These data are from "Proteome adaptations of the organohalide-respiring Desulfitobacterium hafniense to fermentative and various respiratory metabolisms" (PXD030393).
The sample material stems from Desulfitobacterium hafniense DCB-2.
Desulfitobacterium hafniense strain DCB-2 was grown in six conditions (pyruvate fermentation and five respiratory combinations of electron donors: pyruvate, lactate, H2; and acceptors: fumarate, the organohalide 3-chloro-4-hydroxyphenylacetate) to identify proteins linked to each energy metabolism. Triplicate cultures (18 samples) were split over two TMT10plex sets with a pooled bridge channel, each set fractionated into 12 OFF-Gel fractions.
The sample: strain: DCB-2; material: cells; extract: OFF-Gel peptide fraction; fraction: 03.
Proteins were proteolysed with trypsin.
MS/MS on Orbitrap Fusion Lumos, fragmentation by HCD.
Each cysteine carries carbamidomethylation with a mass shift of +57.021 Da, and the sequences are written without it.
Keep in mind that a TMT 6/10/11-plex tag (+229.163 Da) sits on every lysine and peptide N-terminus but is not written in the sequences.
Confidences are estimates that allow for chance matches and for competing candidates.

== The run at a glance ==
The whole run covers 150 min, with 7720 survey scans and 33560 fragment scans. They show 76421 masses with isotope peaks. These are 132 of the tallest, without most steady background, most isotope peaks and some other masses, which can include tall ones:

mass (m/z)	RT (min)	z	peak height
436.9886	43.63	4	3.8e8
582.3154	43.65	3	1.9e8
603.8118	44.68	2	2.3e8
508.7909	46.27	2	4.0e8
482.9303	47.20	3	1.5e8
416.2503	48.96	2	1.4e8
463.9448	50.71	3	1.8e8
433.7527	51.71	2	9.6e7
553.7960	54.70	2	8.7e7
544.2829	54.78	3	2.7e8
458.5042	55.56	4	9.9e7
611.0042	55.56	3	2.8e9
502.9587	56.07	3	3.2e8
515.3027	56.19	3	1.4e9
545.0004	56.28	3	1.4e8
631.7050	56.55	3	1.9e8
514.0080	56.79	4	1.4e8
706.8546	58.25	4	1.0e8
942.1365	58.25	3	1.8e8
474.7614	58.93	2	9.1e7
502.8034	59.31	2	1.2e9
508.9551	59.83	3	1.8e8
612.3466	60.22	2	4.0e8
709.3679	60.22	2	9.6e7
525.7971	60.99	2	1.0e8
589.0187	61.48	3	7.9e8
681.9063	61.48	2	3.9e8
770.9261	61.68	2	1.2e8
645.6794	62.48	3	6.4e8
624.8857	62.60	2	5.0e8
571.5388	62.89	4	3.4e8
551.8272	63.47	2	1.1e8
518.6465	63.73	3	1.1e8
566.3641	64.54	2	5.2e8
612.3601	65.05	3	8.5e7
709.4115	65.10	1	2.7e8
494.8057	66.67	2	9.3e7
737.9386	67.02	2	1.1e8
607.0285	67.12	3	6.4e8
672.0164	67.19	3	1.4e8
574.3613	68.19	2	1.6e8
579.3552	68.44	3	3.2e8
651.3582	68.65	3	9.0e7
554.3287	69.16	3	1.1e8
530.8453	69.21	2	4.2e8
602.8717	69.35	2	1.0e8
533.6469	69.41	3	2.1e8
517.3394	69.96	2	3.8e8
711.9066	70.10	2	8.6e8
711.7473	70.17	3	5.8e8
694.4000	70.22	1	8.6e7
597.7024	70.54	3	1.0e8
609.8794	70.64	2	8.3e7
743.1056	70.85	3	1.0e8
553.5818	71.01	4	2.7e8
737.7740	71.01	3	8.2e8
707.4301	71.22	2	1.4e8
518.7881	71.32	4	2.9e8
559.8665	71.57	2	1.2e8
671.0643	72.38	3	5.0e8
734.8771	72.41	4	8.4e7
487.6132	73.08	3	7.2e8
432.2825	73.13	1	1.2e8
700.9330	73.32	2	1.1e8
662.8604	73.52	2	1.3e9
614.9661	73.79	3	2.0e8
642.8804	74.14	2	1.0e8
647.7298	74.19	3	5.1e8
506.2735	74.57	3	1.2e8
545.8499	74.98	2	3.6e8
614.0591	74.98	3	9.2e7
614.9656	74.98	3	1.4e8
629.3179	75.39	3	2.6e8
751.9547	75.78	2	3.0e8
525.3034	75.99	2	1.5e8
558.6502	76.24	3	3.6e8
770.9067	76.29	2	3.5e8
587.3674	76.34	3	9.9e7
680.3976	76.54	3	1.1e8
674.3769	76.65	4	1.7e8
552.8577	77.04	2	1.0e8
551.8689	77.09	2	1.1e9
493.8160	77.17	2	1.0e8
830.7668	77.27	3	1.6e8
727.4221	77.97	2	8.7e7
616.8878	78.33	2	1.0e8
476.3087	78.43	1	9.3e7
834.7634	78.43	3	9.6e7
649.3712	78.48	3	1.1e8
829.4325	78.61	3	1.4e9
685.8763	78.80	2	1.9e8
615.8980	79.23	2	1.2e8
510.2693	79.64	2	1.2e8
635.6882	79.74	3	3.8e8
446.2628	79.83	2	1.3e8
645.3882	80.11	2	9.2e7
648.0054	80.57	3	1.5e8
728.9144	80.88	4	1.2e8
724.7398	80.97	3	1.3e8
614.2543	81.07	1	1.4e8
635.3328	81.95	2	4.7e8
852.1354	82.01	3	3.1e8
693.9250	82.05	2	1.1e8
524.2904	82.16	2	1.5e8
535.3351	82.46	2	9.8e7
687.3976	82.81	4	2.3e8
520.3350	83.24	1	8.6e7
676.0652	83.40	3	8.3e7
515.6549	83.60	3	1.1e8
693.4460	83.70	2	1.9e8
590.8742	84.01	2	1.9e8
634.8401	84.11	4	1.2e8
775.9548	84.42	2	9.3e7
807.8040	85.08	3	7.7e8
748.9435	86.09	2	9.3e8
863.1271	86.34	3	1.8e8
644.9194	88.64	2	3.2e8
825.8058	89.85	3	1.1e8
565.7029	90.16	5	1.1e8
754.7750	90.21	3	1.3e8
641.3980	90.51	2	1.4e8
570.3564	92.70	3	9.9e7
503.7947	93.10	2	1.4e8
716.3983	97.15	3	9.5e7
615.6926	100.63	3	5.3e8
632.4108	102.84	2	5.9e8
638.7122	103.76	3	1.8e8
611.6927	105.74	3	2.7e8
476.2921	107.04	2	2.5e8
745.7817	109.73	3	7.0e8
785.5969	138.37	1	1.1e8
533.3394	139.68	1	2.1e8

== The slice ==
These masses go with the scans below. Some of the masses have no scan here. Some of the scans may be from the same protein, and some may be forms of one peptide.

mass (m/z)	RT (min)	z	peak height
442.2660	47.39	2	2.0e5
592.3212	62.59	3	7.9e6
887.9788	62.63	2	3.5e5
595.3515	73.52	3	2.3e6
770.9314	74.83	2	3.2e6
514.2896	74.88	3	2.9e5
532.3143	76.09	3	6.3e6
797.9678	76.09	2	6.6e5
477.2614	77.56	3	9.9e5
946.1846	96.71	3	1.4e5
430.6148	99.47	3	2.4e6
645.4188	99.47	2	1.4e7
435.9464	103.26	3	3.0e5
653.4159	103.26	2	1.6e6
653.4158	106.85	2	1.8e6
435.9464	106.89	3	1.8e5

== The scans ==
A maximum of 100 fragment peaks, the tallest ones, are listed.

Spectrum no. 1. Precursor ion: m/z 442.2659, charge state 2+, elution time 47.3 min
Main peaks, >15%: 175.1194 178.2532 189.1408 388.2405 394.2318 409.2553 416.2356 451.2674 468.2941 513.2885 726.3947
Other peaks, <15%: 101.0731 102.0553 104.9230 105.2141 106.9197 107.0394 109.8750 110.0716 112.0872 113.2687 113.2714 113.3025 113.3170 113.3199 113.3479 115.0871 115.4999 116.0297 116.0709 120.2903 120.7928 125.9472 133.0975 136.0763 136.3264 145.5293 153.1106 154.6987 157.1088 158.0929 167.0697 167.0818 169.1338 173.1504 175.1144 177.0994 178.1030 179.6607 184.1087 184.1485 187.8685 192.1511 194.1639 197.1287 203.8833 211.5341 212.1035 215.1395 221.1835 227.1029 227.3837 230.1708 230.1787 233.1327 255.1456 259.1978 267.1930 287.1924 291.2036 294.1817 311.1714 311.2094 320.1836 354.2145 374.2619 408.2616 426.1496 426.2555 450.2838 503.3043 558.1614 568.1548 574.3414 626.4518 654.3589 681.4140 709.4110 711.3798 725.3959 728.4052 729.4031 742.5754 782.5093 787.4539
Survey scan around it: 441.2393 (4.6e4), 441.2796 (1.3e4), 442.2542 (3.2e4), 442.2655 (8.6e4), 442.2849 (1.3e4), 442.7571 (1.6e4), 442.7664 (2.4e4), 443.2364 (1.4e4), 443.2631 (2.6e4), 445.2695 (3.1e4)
Identified fragments: no assignments
Hits: no reliable match

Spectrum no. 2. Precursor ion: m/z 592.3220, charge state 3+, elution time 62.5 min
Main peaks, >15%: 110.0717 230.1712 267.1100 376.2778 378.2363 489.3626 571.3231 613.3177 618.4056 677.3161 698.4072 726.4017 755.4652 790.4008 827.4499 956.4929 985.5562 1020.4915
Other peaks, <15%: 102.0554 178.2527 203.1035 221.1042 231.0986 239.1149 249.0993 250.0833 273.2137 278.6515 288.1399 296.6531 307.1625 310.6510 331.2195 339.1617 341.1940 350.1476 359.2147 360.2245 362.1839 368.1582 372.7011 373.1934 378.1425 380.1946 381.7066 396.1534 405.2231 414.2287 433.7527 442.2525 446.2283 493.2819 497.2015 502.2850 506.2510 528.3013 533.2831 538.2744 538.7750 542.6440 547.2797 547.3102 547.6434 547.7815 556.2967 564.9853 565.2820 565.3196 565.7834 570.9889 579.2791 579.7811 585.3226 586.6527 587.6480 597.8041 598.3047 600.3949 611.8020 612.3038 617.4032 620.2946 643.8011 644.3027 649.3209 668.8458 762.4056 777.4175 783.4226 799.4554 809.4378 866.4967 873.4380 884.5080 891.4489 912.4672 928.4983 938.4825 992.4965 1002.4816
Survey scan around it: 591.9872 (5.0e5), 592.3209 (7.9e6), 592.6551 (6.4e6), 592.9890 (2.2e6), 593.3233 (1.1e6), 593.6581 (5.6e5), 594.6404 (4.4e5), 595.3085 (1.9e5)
Identified fragments: 376.28 y1, 489.36 y2, 618.41 y3, 755.47 y4, 378.24 y4^2, 884.51 y5, 985.56 y6, 493.28 y6^2, 359.21 b1, 506.25 b2, 620.29 b3, 677.32 b4, 790.40 b5, 891.45 b6, 1020.49 b7, 579.28 b8^2, 643.80 b9^2, 600.39 y3-H2O, 866.50 y5-H2O, 433.75 y5-H2O^2, 442.25 b2-CH4SO, 556.30 b3-CH4SO, 613.32 b4-CH4SO, 726.40 b5-CH4SO, 827.45 b6-CH4SO, 873.44 b6-H2O, 956.49 b7-CH4SO, 1002.48 b7-H2O, 331.22 a1, 649.32 a4, 762.41 a5, 992.50 a7, 570.99 p-CH4SO^3, 203.10 int TE-CO, 231.10 int TE, 239.11 int EH-CO, 249.10 int EH-H2O, 267.11 int EH, 350.15 int TEH-H2O, 362.18 int HEL-H2O, 368.16 int TEH, 378.14 int EHE-H2O, 380.19 int HEL, 396.15 int EHE, 497.20 int TEHE, 102.06 imm. E, 110.07 imm. H, 230.17 tag ion, 579.78 b8^2 13C
Hits: {"EM(+15.99)NGITEHELK": "99%"}
From: tetrahydrofolate synthase (Dhaf_4360, B8FVG3)

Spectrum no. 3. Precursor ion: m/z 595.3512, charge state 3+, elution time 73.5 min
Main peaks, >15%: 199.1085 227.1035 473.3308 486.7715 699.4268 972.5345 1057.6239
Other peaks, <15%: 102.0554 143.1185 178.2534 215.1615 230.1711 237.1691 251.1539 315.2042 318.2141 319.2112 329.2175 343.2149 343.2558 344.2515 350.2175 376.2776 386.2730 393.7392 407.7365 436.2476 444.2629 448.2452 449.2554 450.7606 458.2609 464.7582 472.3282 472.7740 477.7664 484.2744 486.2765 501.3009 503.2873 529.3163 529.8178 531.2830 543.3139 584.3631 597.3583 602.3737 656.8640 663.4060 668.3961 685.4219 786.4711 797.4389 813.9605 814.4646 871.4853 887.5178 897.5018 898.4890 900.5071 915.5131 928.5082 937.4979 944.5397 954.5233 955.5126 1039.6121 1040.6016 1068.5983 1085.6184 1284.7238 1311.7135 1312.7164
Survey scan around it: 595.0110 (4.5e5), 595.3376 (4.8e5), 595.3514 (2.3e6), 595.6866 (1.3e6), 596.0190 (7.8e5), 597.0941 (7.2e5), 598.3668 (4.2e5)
Identified fragments: 376.28 y1, 473.33 y2, 237.17 y2^2, 602.37 y3, 699.43 y4, 350.22 y4^2, 386.27 b1, 501.30 b2, 251.15 b2^2, 685.42 b4, 343.21 b4^2, 814.46 b5, 407.74 b5^2, 915.51 b6, 458.26 b6^2, 972.53 b7, 486.77 b7^2, 1085.62 b8, 543.31 b8^2, 1311.71 b10, 584.36 y3-H2O, 484.27 b2-NH3, 597.36 b3-NH3, 668.40 b4-NH3, 797.44 b5-NH3, 897.50 b6-H2O, 898.49 b6-NH3, 449.26 b6-H2O^2, 954.52 b7-H2O, 955.51 b7-NH3, 477.77 b7-H2O^2, 1068.60 b8-NH3, 786.47 a5, 887.52 a6, 944.54 a7, 1057.62 a8, 199.11 int PE-CO, 227.10 int PE, 102.06 imm. E, 230.17 tag ion, 1312.72 b10 13C
Hits: {"RDLAETGIPEPK": "99%"}
From: endopeptidase La (Dhaf_4930, B8G0I8)

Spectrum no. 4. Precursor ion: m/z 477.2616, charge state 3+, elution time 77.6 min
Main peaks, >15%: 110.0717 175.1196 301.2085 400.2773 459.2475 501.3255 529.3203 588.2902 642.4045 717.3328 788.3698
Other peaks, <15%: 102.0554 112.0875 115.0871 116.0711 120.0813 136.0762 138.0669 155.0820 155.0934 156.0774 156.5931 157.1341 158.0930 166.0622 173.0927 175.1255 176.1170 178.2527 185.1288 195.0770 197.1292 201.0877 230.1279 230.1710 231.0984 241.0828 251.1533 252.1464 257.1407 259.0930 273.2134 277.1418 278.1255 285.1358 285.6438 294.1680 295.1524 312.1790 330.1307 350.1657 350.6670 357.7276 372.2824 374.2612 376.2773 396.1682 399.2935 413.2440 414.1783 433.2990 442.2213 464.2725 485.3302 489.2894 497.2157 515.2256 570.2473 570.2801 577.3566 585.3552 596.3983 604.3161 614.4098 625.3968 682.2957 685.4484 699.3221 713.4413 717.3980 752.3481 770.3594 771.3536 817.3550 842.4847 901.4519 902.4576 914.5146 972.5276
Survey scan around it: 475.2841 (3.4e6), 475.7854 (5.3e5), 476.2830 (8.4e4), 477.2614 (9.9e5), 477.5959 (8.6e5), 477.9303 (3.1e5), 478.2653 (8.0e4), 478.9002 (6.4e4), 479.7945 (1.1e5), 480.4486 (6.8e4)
Identified fragments: 175.12 y1, 312.18 y2, 156.59 y2^2, 459.25 y3, 230.13 y3^2, 588.29 y4, 717.33 y5, 788.37 y6, 901.45 y7, 301.21 b1, 400.28 b2, 529.32 b3, 642.40 b4, 713.44 b5, 842.48 b6, 158.09 y1-NH3, 294.17 y2-H2O, 295.15 y2-NH3, 442.22 y3-NH3, 570.28 y4-H2O, 285.64 y4-H2O^2, 699.32 y5-H2O, 350.17 y5-H2O^2, 770.36 y6-H2O, 273.21 a1, 372.28 a2, 501.33 a3, 614.41 a4, 685.45 a5, 157.13 int IA-CO, 173.09 int AE-CO, 185.13 int IA, 201.09 int AE, 231.10 int EE-CO, 241.08 int EE-H2O, 257.14 int FH-CO, 259.09 int EE, 285.14 int FH, 330.13 int AEE, 396.17 int EFH-H2O, 413.24 int VEIA, 414.18 int EFH, 102.06 imm. E, 110.07 imm. H, 112.09 imm. R-NH3, 120.08 imm. F, 230.17 tag ion
Hits: {"AVEIAEEFHR": "99%"}
From: Radical SAM domain protein (Dhaf_0021, B8FXY5)

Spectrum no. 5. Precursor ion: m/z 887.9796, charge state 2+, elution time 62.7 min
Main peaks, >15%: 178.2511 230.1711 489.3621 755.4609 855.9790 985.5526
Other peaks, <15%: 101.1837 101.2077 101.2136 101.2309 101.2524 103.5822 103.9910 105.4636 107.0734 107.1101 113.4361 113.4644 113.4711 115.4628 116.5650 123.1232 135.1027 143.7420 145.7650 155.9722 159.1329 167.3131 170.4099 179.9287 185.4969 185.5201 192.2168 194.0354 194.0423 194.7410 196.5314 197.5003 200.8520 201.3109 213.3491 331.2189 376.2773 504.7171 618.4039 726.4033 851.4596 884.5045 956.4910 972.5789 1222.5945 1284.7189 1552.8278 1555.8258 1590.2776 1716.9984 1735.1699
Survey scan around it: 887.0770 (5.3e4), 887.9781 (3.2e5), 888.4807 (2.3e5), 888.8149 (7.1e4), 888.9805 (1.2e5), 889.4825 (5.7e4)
The same neutral mass as scan 2, in a different charge state and at about the same time. Recurring here: that scan's y1, y2, y3, y4, y5 and y6.
Identified fragments: 376.28 y1, 489.36 y2, 618.40 y3, 755.46 y4, 884.50 y5, 985.55 y6, 726.40 b5-CH4SO, 956.49 b7-CH4SO, 1222.59 b9-CH4SO, 331.22 a1, 855.98 p-CH4SO^2, 230.17 tag ion
Hits: {"EM(+15.99)NGITEHELK": "99%"}
From: tetrahydrofolate synthase (Dhaf_4360, B8FVG3)

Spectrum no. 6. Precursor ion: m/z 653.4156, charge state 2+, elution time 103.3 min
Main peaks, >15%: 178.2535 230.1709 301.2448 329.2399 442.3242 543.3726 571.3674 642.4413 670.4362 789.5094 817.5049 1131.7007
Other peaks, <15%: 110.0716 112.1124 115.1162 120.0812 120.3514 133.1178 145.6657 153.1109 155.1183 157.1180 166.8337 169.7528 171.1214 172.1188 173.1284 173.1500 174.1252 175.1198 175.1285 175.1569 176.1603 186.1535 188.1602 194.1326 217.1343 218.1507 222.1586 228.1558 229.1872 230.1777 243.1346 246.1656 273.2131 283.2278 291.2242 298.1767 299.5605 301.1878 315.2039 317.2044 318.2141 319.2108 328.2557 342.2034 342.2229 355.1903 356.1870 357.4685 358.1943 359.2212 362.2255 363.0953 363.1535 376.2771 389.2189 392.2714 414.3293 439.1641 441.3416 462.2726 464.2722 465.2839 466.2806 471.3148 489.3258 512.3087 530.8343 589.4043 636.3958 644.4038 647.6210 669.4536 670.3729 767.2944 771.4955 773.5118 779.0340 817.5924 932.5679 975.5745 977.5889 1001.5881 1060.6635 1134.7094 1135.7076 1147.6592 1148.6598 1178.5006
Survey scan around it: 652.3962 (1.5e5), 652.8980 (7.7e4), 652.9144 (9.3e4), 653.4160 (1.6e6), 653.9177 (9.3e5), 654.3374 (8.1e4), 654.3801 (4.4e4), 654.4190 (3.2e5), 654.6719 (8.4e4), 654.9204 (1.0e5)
Identified fragments: 376.28 y1, 489.33 y2, 636.40 y3, 977.59 y6, 329.24 b1, 442.32 b2, 571.37 b3, 670.44 b4, 817.50 b5, 471.31 y2-H2O, 301.24 a1, 414.33 a2, 543.37 a3, 642.44 a4, 789.51 a5, 644.40 p-H2O^2, 243.13 int LE, 342.20 int LEV, 120.08 imm. F, 230.17 tag ion
Hits: {"VLEVFP(+15.99)K": "90%"}
From: Large ribosomal subunit protein uL24 (rplX, Q250M1)

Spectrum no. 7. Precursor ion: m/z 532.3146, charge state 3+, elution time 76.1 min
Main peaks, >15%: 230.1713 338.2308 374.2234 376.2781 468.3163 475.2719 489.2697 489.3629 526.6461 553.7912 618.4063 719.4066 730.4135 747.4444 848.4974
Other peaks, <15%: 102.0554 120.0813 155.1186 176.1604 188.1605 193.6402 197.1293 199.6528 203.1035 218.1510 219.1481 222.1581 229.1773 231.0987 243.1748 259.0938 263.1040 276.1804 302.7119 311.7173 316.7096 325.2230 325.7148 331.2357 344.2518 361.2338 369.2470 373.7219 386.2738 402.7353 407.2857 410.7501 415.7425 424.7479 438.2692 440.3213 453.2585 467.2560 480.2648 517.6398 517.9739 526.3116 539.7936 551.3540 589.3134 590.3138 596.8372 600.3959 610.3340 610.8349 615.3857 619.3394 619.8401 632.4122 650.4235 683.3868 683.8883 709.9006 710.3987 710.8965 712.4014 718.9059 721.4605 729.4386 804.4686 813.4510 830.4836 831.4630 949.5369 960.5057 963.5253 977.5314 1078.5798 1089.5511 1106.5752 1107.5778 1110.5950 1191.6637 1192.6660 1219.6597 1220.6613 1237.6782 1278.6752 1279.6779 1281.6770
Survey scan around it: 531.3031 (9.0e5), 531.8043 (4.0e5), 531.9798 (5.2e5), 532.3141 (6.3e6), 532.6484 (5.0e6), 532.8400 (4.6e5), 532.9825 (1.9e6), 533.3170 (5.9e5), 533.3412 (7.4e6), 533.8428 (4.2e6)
Identified fragments: 376.28 y1, 489.36 y2, 618.41 y3, 963.53 y6, 1110.60 y7, 386.27 b1, 193.64 b1^2, 243.17 b2^2, 632.41 b3, 316.71 b3^2, 747.44 b4, 374.22 b4^2, 424.75 b5^2, 977.53 b6, 489.27 b6^2, 1106.58 b7, 553.79 b7^2, 1219.66 b8, 610.33 b8^2, 600.40 y3-H2O, 729.44 y4-H2O, 1191.66 y8-H2O, 468.32 b2-NH3, 615.39 b3-NH3, 730.41 b4-NH3, 830.48 b5-H2O, 831.46 b5-NH3, 415.74 b5-H2O^2, 960.51 b6-NH3, 480.26 b6-H2O^2, 1089.55 b7-NH3, 949.54 a6, 1078.58 a7, 526.31 p-H2O^3, 203.10 int TE-CO, 231.10 int TE, 259.09 int EE, 263.10 int FD, 102.06 imm. E, 120.08 imm. F, 230.17 tag ion, 610.83 b8^2 13C, 1107.58 b7 13C, 1192.67 y8-H2O 13C, 1220.66 b8 13C
Hits: {"RVFDTEELK": "99%"}
From: Cobalamin synthesis protein P47K (Dhaf_0046, B8FY10)

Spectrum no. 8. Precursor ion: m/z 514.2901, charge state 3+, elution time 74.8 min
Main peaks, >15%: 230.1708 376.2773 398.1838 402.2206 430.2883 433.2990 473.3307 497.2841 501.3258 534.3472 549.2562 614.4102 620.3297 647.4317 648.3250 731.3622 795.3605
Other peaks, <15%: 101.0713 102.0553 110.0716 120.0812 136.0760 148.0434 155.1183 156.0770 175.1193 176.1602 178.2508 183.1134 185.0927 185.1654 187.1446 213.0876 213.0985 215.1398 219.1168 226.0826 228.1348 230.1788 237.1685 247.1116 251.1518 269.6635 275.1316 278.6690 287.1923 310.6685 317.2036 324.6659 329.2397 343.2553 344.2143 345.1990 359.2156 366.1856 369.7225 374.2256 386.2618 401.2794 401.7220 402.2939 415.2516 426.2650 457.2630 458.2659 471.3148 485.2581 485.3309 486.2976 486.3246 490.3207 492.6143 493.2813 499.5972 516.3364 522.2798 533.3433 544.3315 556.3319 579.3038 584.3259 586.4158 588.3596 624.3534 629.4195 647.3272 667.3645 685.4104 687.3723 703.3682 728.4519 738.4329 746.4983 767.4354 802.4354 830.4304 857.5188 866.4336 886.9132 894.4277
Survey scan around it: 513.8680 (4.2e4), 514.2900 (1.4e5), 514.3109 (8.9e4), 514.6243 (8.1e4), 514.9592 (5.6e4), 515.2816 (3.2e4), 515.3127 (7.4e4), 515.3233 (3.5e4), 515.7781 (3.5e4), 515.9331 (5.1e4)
Identified fragments: 376.28 y1, 433.30 y2, 534.35 y3, 647.43 y4, 746.50 y5, 287.19 b1, 402.22 b2, 549.26 b3, 648.33 b4, 795.36 b5, 894.43 b6, 516.34 y3-H2O, 629.42 y4-H2O, 485.26 b3-CH4SO, 584.33 b4-CH4SO, 731.36 b5-CH4SO, 830.43 b6-CH4SO, 374.23 a2, 620.33 a4, 866.43 a6, 187.14 int IT-CO, 215.14 int IT, 219.12 int M(+15.99)V-CO, 247.11 int M(+15.99)V, 230.17 tag ion
Hits: {"GDM(+15.99)VM(+15.99)VITGK": "99%"}
From: Large ribosomal subunit protein uL24 (rplX, Q250M1)
Probable second peptide in the scan: SIAINQPDPK [z=3] - 430.29 b2, 473.33 y2, 501.33 b3, 588.36 y3, 614.41 b4, 685.41 y4, 728.45 b5

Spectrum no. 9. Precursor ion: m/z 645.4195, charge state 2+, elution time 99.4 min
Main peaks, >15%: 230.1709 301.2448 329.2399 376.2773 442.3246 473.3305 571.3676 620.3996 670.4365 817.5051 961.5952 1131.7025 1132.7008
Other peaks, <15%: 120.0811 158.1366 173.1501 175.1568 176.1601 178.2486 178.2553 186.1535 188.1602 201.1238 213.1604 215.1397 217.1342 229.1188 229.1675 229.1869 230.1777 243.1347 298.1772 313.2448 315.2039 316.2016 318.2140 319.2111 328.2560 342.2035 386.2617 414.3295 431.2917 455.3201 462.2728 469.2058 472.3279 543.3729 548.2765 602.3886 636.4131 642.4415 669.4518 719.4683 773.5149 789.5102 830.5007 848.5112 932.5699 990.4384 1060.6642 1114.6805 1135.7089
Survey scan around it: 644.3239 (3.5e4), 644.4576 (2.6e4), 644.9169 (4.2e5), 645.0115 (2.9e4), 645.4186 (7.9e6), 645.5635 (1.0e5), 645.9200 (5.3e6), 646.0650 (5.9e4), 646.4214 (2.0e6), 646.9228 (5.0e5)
Against scan 6, the neutral mass is about 15.99 Da lighter. Recurring here: scan 6's b1, b2, b3, b4, b5 and y1. Shifted by that mass: that scan's y2 to 473.33, y3 to 620.40, y6 to 961.60.
Identified fragments: 376.28 y1, 473.33 y2, 620.40 y3, 719.47 y4, 848.51 y5, 961.60 y6, 329.24 b1, 442.32 b2, 571.37 b3, 670.44 b4, 817.51 b5, 455.32 y2-H2O, 602.39 y3-H2O, 830.50 y5-H2O, 301.24 a1, 414.33 a2, 543.37 a3, 642.44 a4, 789.51 a5, 636.41 p-H2O^2, 201.12 int EV-CO, 215.14 int LE-CO, 229.12 int EV, 243.13 int LE, 342.20 int LEV, 120.08 imm. F, 230.17 tag ion
Hits: {"VLEVFPK": "99%"}
From: Large ribosomal subunit protein uL24 (rplX, Q250M1)

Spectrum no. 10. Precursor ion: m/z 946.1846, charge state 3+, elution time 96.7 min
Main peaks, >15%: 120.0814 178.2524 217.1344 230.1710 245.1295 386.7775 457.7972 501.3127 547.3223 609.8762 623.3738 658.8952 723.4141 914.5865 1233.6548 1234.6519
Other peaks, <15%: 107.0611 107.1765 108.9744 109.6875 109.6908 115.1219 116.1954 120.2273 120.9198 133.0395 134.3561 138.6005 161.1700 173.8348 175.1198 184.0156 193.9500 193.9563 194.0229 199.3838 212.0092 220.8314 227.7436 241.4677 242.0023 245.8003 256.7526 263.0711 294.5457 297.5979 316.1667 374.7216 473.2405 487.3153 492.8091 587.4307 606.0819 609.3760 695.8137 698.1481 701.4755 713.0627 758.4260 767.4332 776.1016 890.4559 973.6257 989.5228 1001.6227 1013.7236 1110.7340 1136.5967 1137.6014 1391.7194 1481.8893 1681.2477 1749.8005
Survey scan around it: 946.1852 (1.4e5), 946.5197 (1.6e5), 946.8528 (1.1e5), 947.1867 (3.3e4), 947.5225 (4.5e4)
Identified fragments: 175.12 y1, 547.32 y5, 890.46 y8, 989.52 y9, 1136.60 y10, 1233.65 y11, 1391.72 y13, 587.43 b1, 701.48 b2, 914.59 b4, 457.80 b4^2, 1001.62 b5, 501.31 b5^2, 623.37 b7^2, 658.90 b8^2, 723.41 b9^2, 973.63 a5, 316.17 int PFA, 473.24 int PFVE, 120.08 imm. F, 230.17 tag ion, 1137.60 y10 13C, 1234.65 y11 13C
Hits: {"KNVNSPFAESAPFVEVDGTTLR": "99%"}
From: endopeptidase La (Dhaf_4930, B8G0I8)

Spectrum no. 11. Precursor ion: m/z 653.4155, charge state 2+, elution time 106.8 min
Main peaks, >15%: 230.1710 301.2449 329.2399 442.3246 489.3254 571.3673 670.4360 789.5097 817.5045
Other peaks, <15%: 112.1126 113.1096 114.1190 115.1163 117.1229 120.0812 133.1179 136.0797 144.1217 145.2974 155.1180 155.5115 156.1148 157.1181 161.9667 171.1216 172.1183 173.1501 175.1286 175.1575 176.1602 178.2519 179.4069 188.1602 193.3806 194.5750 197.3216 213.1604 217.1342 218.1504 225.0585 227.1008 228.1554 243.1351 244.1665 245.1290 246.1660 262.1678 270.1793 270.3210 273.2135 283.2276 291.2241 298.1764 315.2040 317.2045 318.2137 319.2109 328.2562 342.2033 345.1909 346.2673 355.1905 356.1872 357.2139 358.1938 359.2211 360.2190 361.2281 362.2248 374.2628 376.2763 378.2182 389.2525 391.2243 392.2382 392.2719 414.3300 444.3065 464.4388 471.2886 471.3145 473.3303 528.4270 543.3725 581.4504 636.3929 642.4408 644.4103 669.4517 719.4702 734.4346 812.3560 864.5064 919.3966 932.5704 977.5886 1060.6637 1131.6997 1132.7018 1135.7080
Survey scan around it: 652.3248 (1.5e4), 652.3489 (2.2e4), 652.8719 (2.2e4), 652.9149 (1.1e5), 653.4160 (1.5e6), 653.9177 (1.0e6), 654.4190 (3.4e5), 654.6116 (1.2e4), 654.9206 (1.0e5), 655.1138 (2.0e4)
The same precursor as scan 6, but 4 min later. The peaks in common include scan 6's b2, b3, b4, b5, y1, y2, y3 and y6.
Identified fragments: 376.28 y1, 489.33 y2, 636.39 y3, 864.51 y5, 977.59 y6, 329.24 b1, 442.32 b2, 571.37 b3, 670.44 b4, 817.50 b5, 471.31 y2-H2O, 301.24 a1, 414.33 a2, 543.37 a3, 642.44 a4, 789.51 a5, 644.41 p-H2O^2, 243.14 int LE, 342.20 int LEV, 120.08 imm. F, 230.17 tag ion
Hits: {"VLEVFP(+15.99)K": "90%"}
From: Large ribosomal subunit protein uL24 (rplX, Q250M1)

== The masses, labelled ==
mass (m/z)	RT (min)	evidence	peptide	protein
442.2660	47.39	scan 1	no label	-
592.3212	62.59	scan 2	EM(+15.99)NGITEHELK	tetrahydrofolate synthase (B8FVG3)
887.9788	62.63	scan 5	EM(+15.99)NGITEHELK	tetrahydrofolate synthase (B8FVG3)
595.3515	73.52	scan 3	RDLAETGIPEPK	endopeptidase La (B8G0I8)
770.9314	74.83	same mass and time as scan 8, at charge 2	GDM(+15.99)VM(+15.99)VITGK	rplX
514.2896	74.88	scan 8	GDM(+15.99)VM(+15.99)VITGK	rplX
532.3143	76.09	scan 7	RVFDTEELK	Cobalamin synthesis protein P47K (B8FY10)
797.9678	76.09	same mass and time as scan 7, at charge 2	RVFDTEELK	Cobalamin synthesis protein P47K (B8FY10)
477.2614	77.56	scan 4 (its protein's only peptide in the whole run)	AVEIAEEFHR	Radical SAM domain protein (B8FXY5) (rests on one peptide)
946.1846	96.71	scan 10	KNVNSPFAESAPFVEVDGTTLR	endopeptidase La (B8G0I8)
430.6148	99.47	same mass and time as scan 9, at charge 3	VLEVFPK	rplX
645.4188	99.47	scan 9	VLEVFPK	rplX
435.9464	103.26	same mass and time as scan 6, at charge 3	VLEVFP(+15.99)K	rplX
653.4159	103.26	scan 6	VLEVFP(+15.99)K	rplX
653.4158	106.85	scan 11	VLEVFP(+15.99)K	rplX
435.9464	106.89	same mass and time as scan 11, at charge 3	VLEVFP(+15.99)K	rplX

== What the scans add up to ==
- Scans 3 and 10: 2 peptides of endopeptidase La (Dhaf_4930, B8G0I8). These scans cover residues 243-264 and 288-299 of its 652 residues.
- Scans 6, 8, 9 and 11: 2 peptides of Large ribosomal subunit protein uL24 (rplX, Q250M1). These scans cover residues 13-22 and 30-36 of its 112 residues.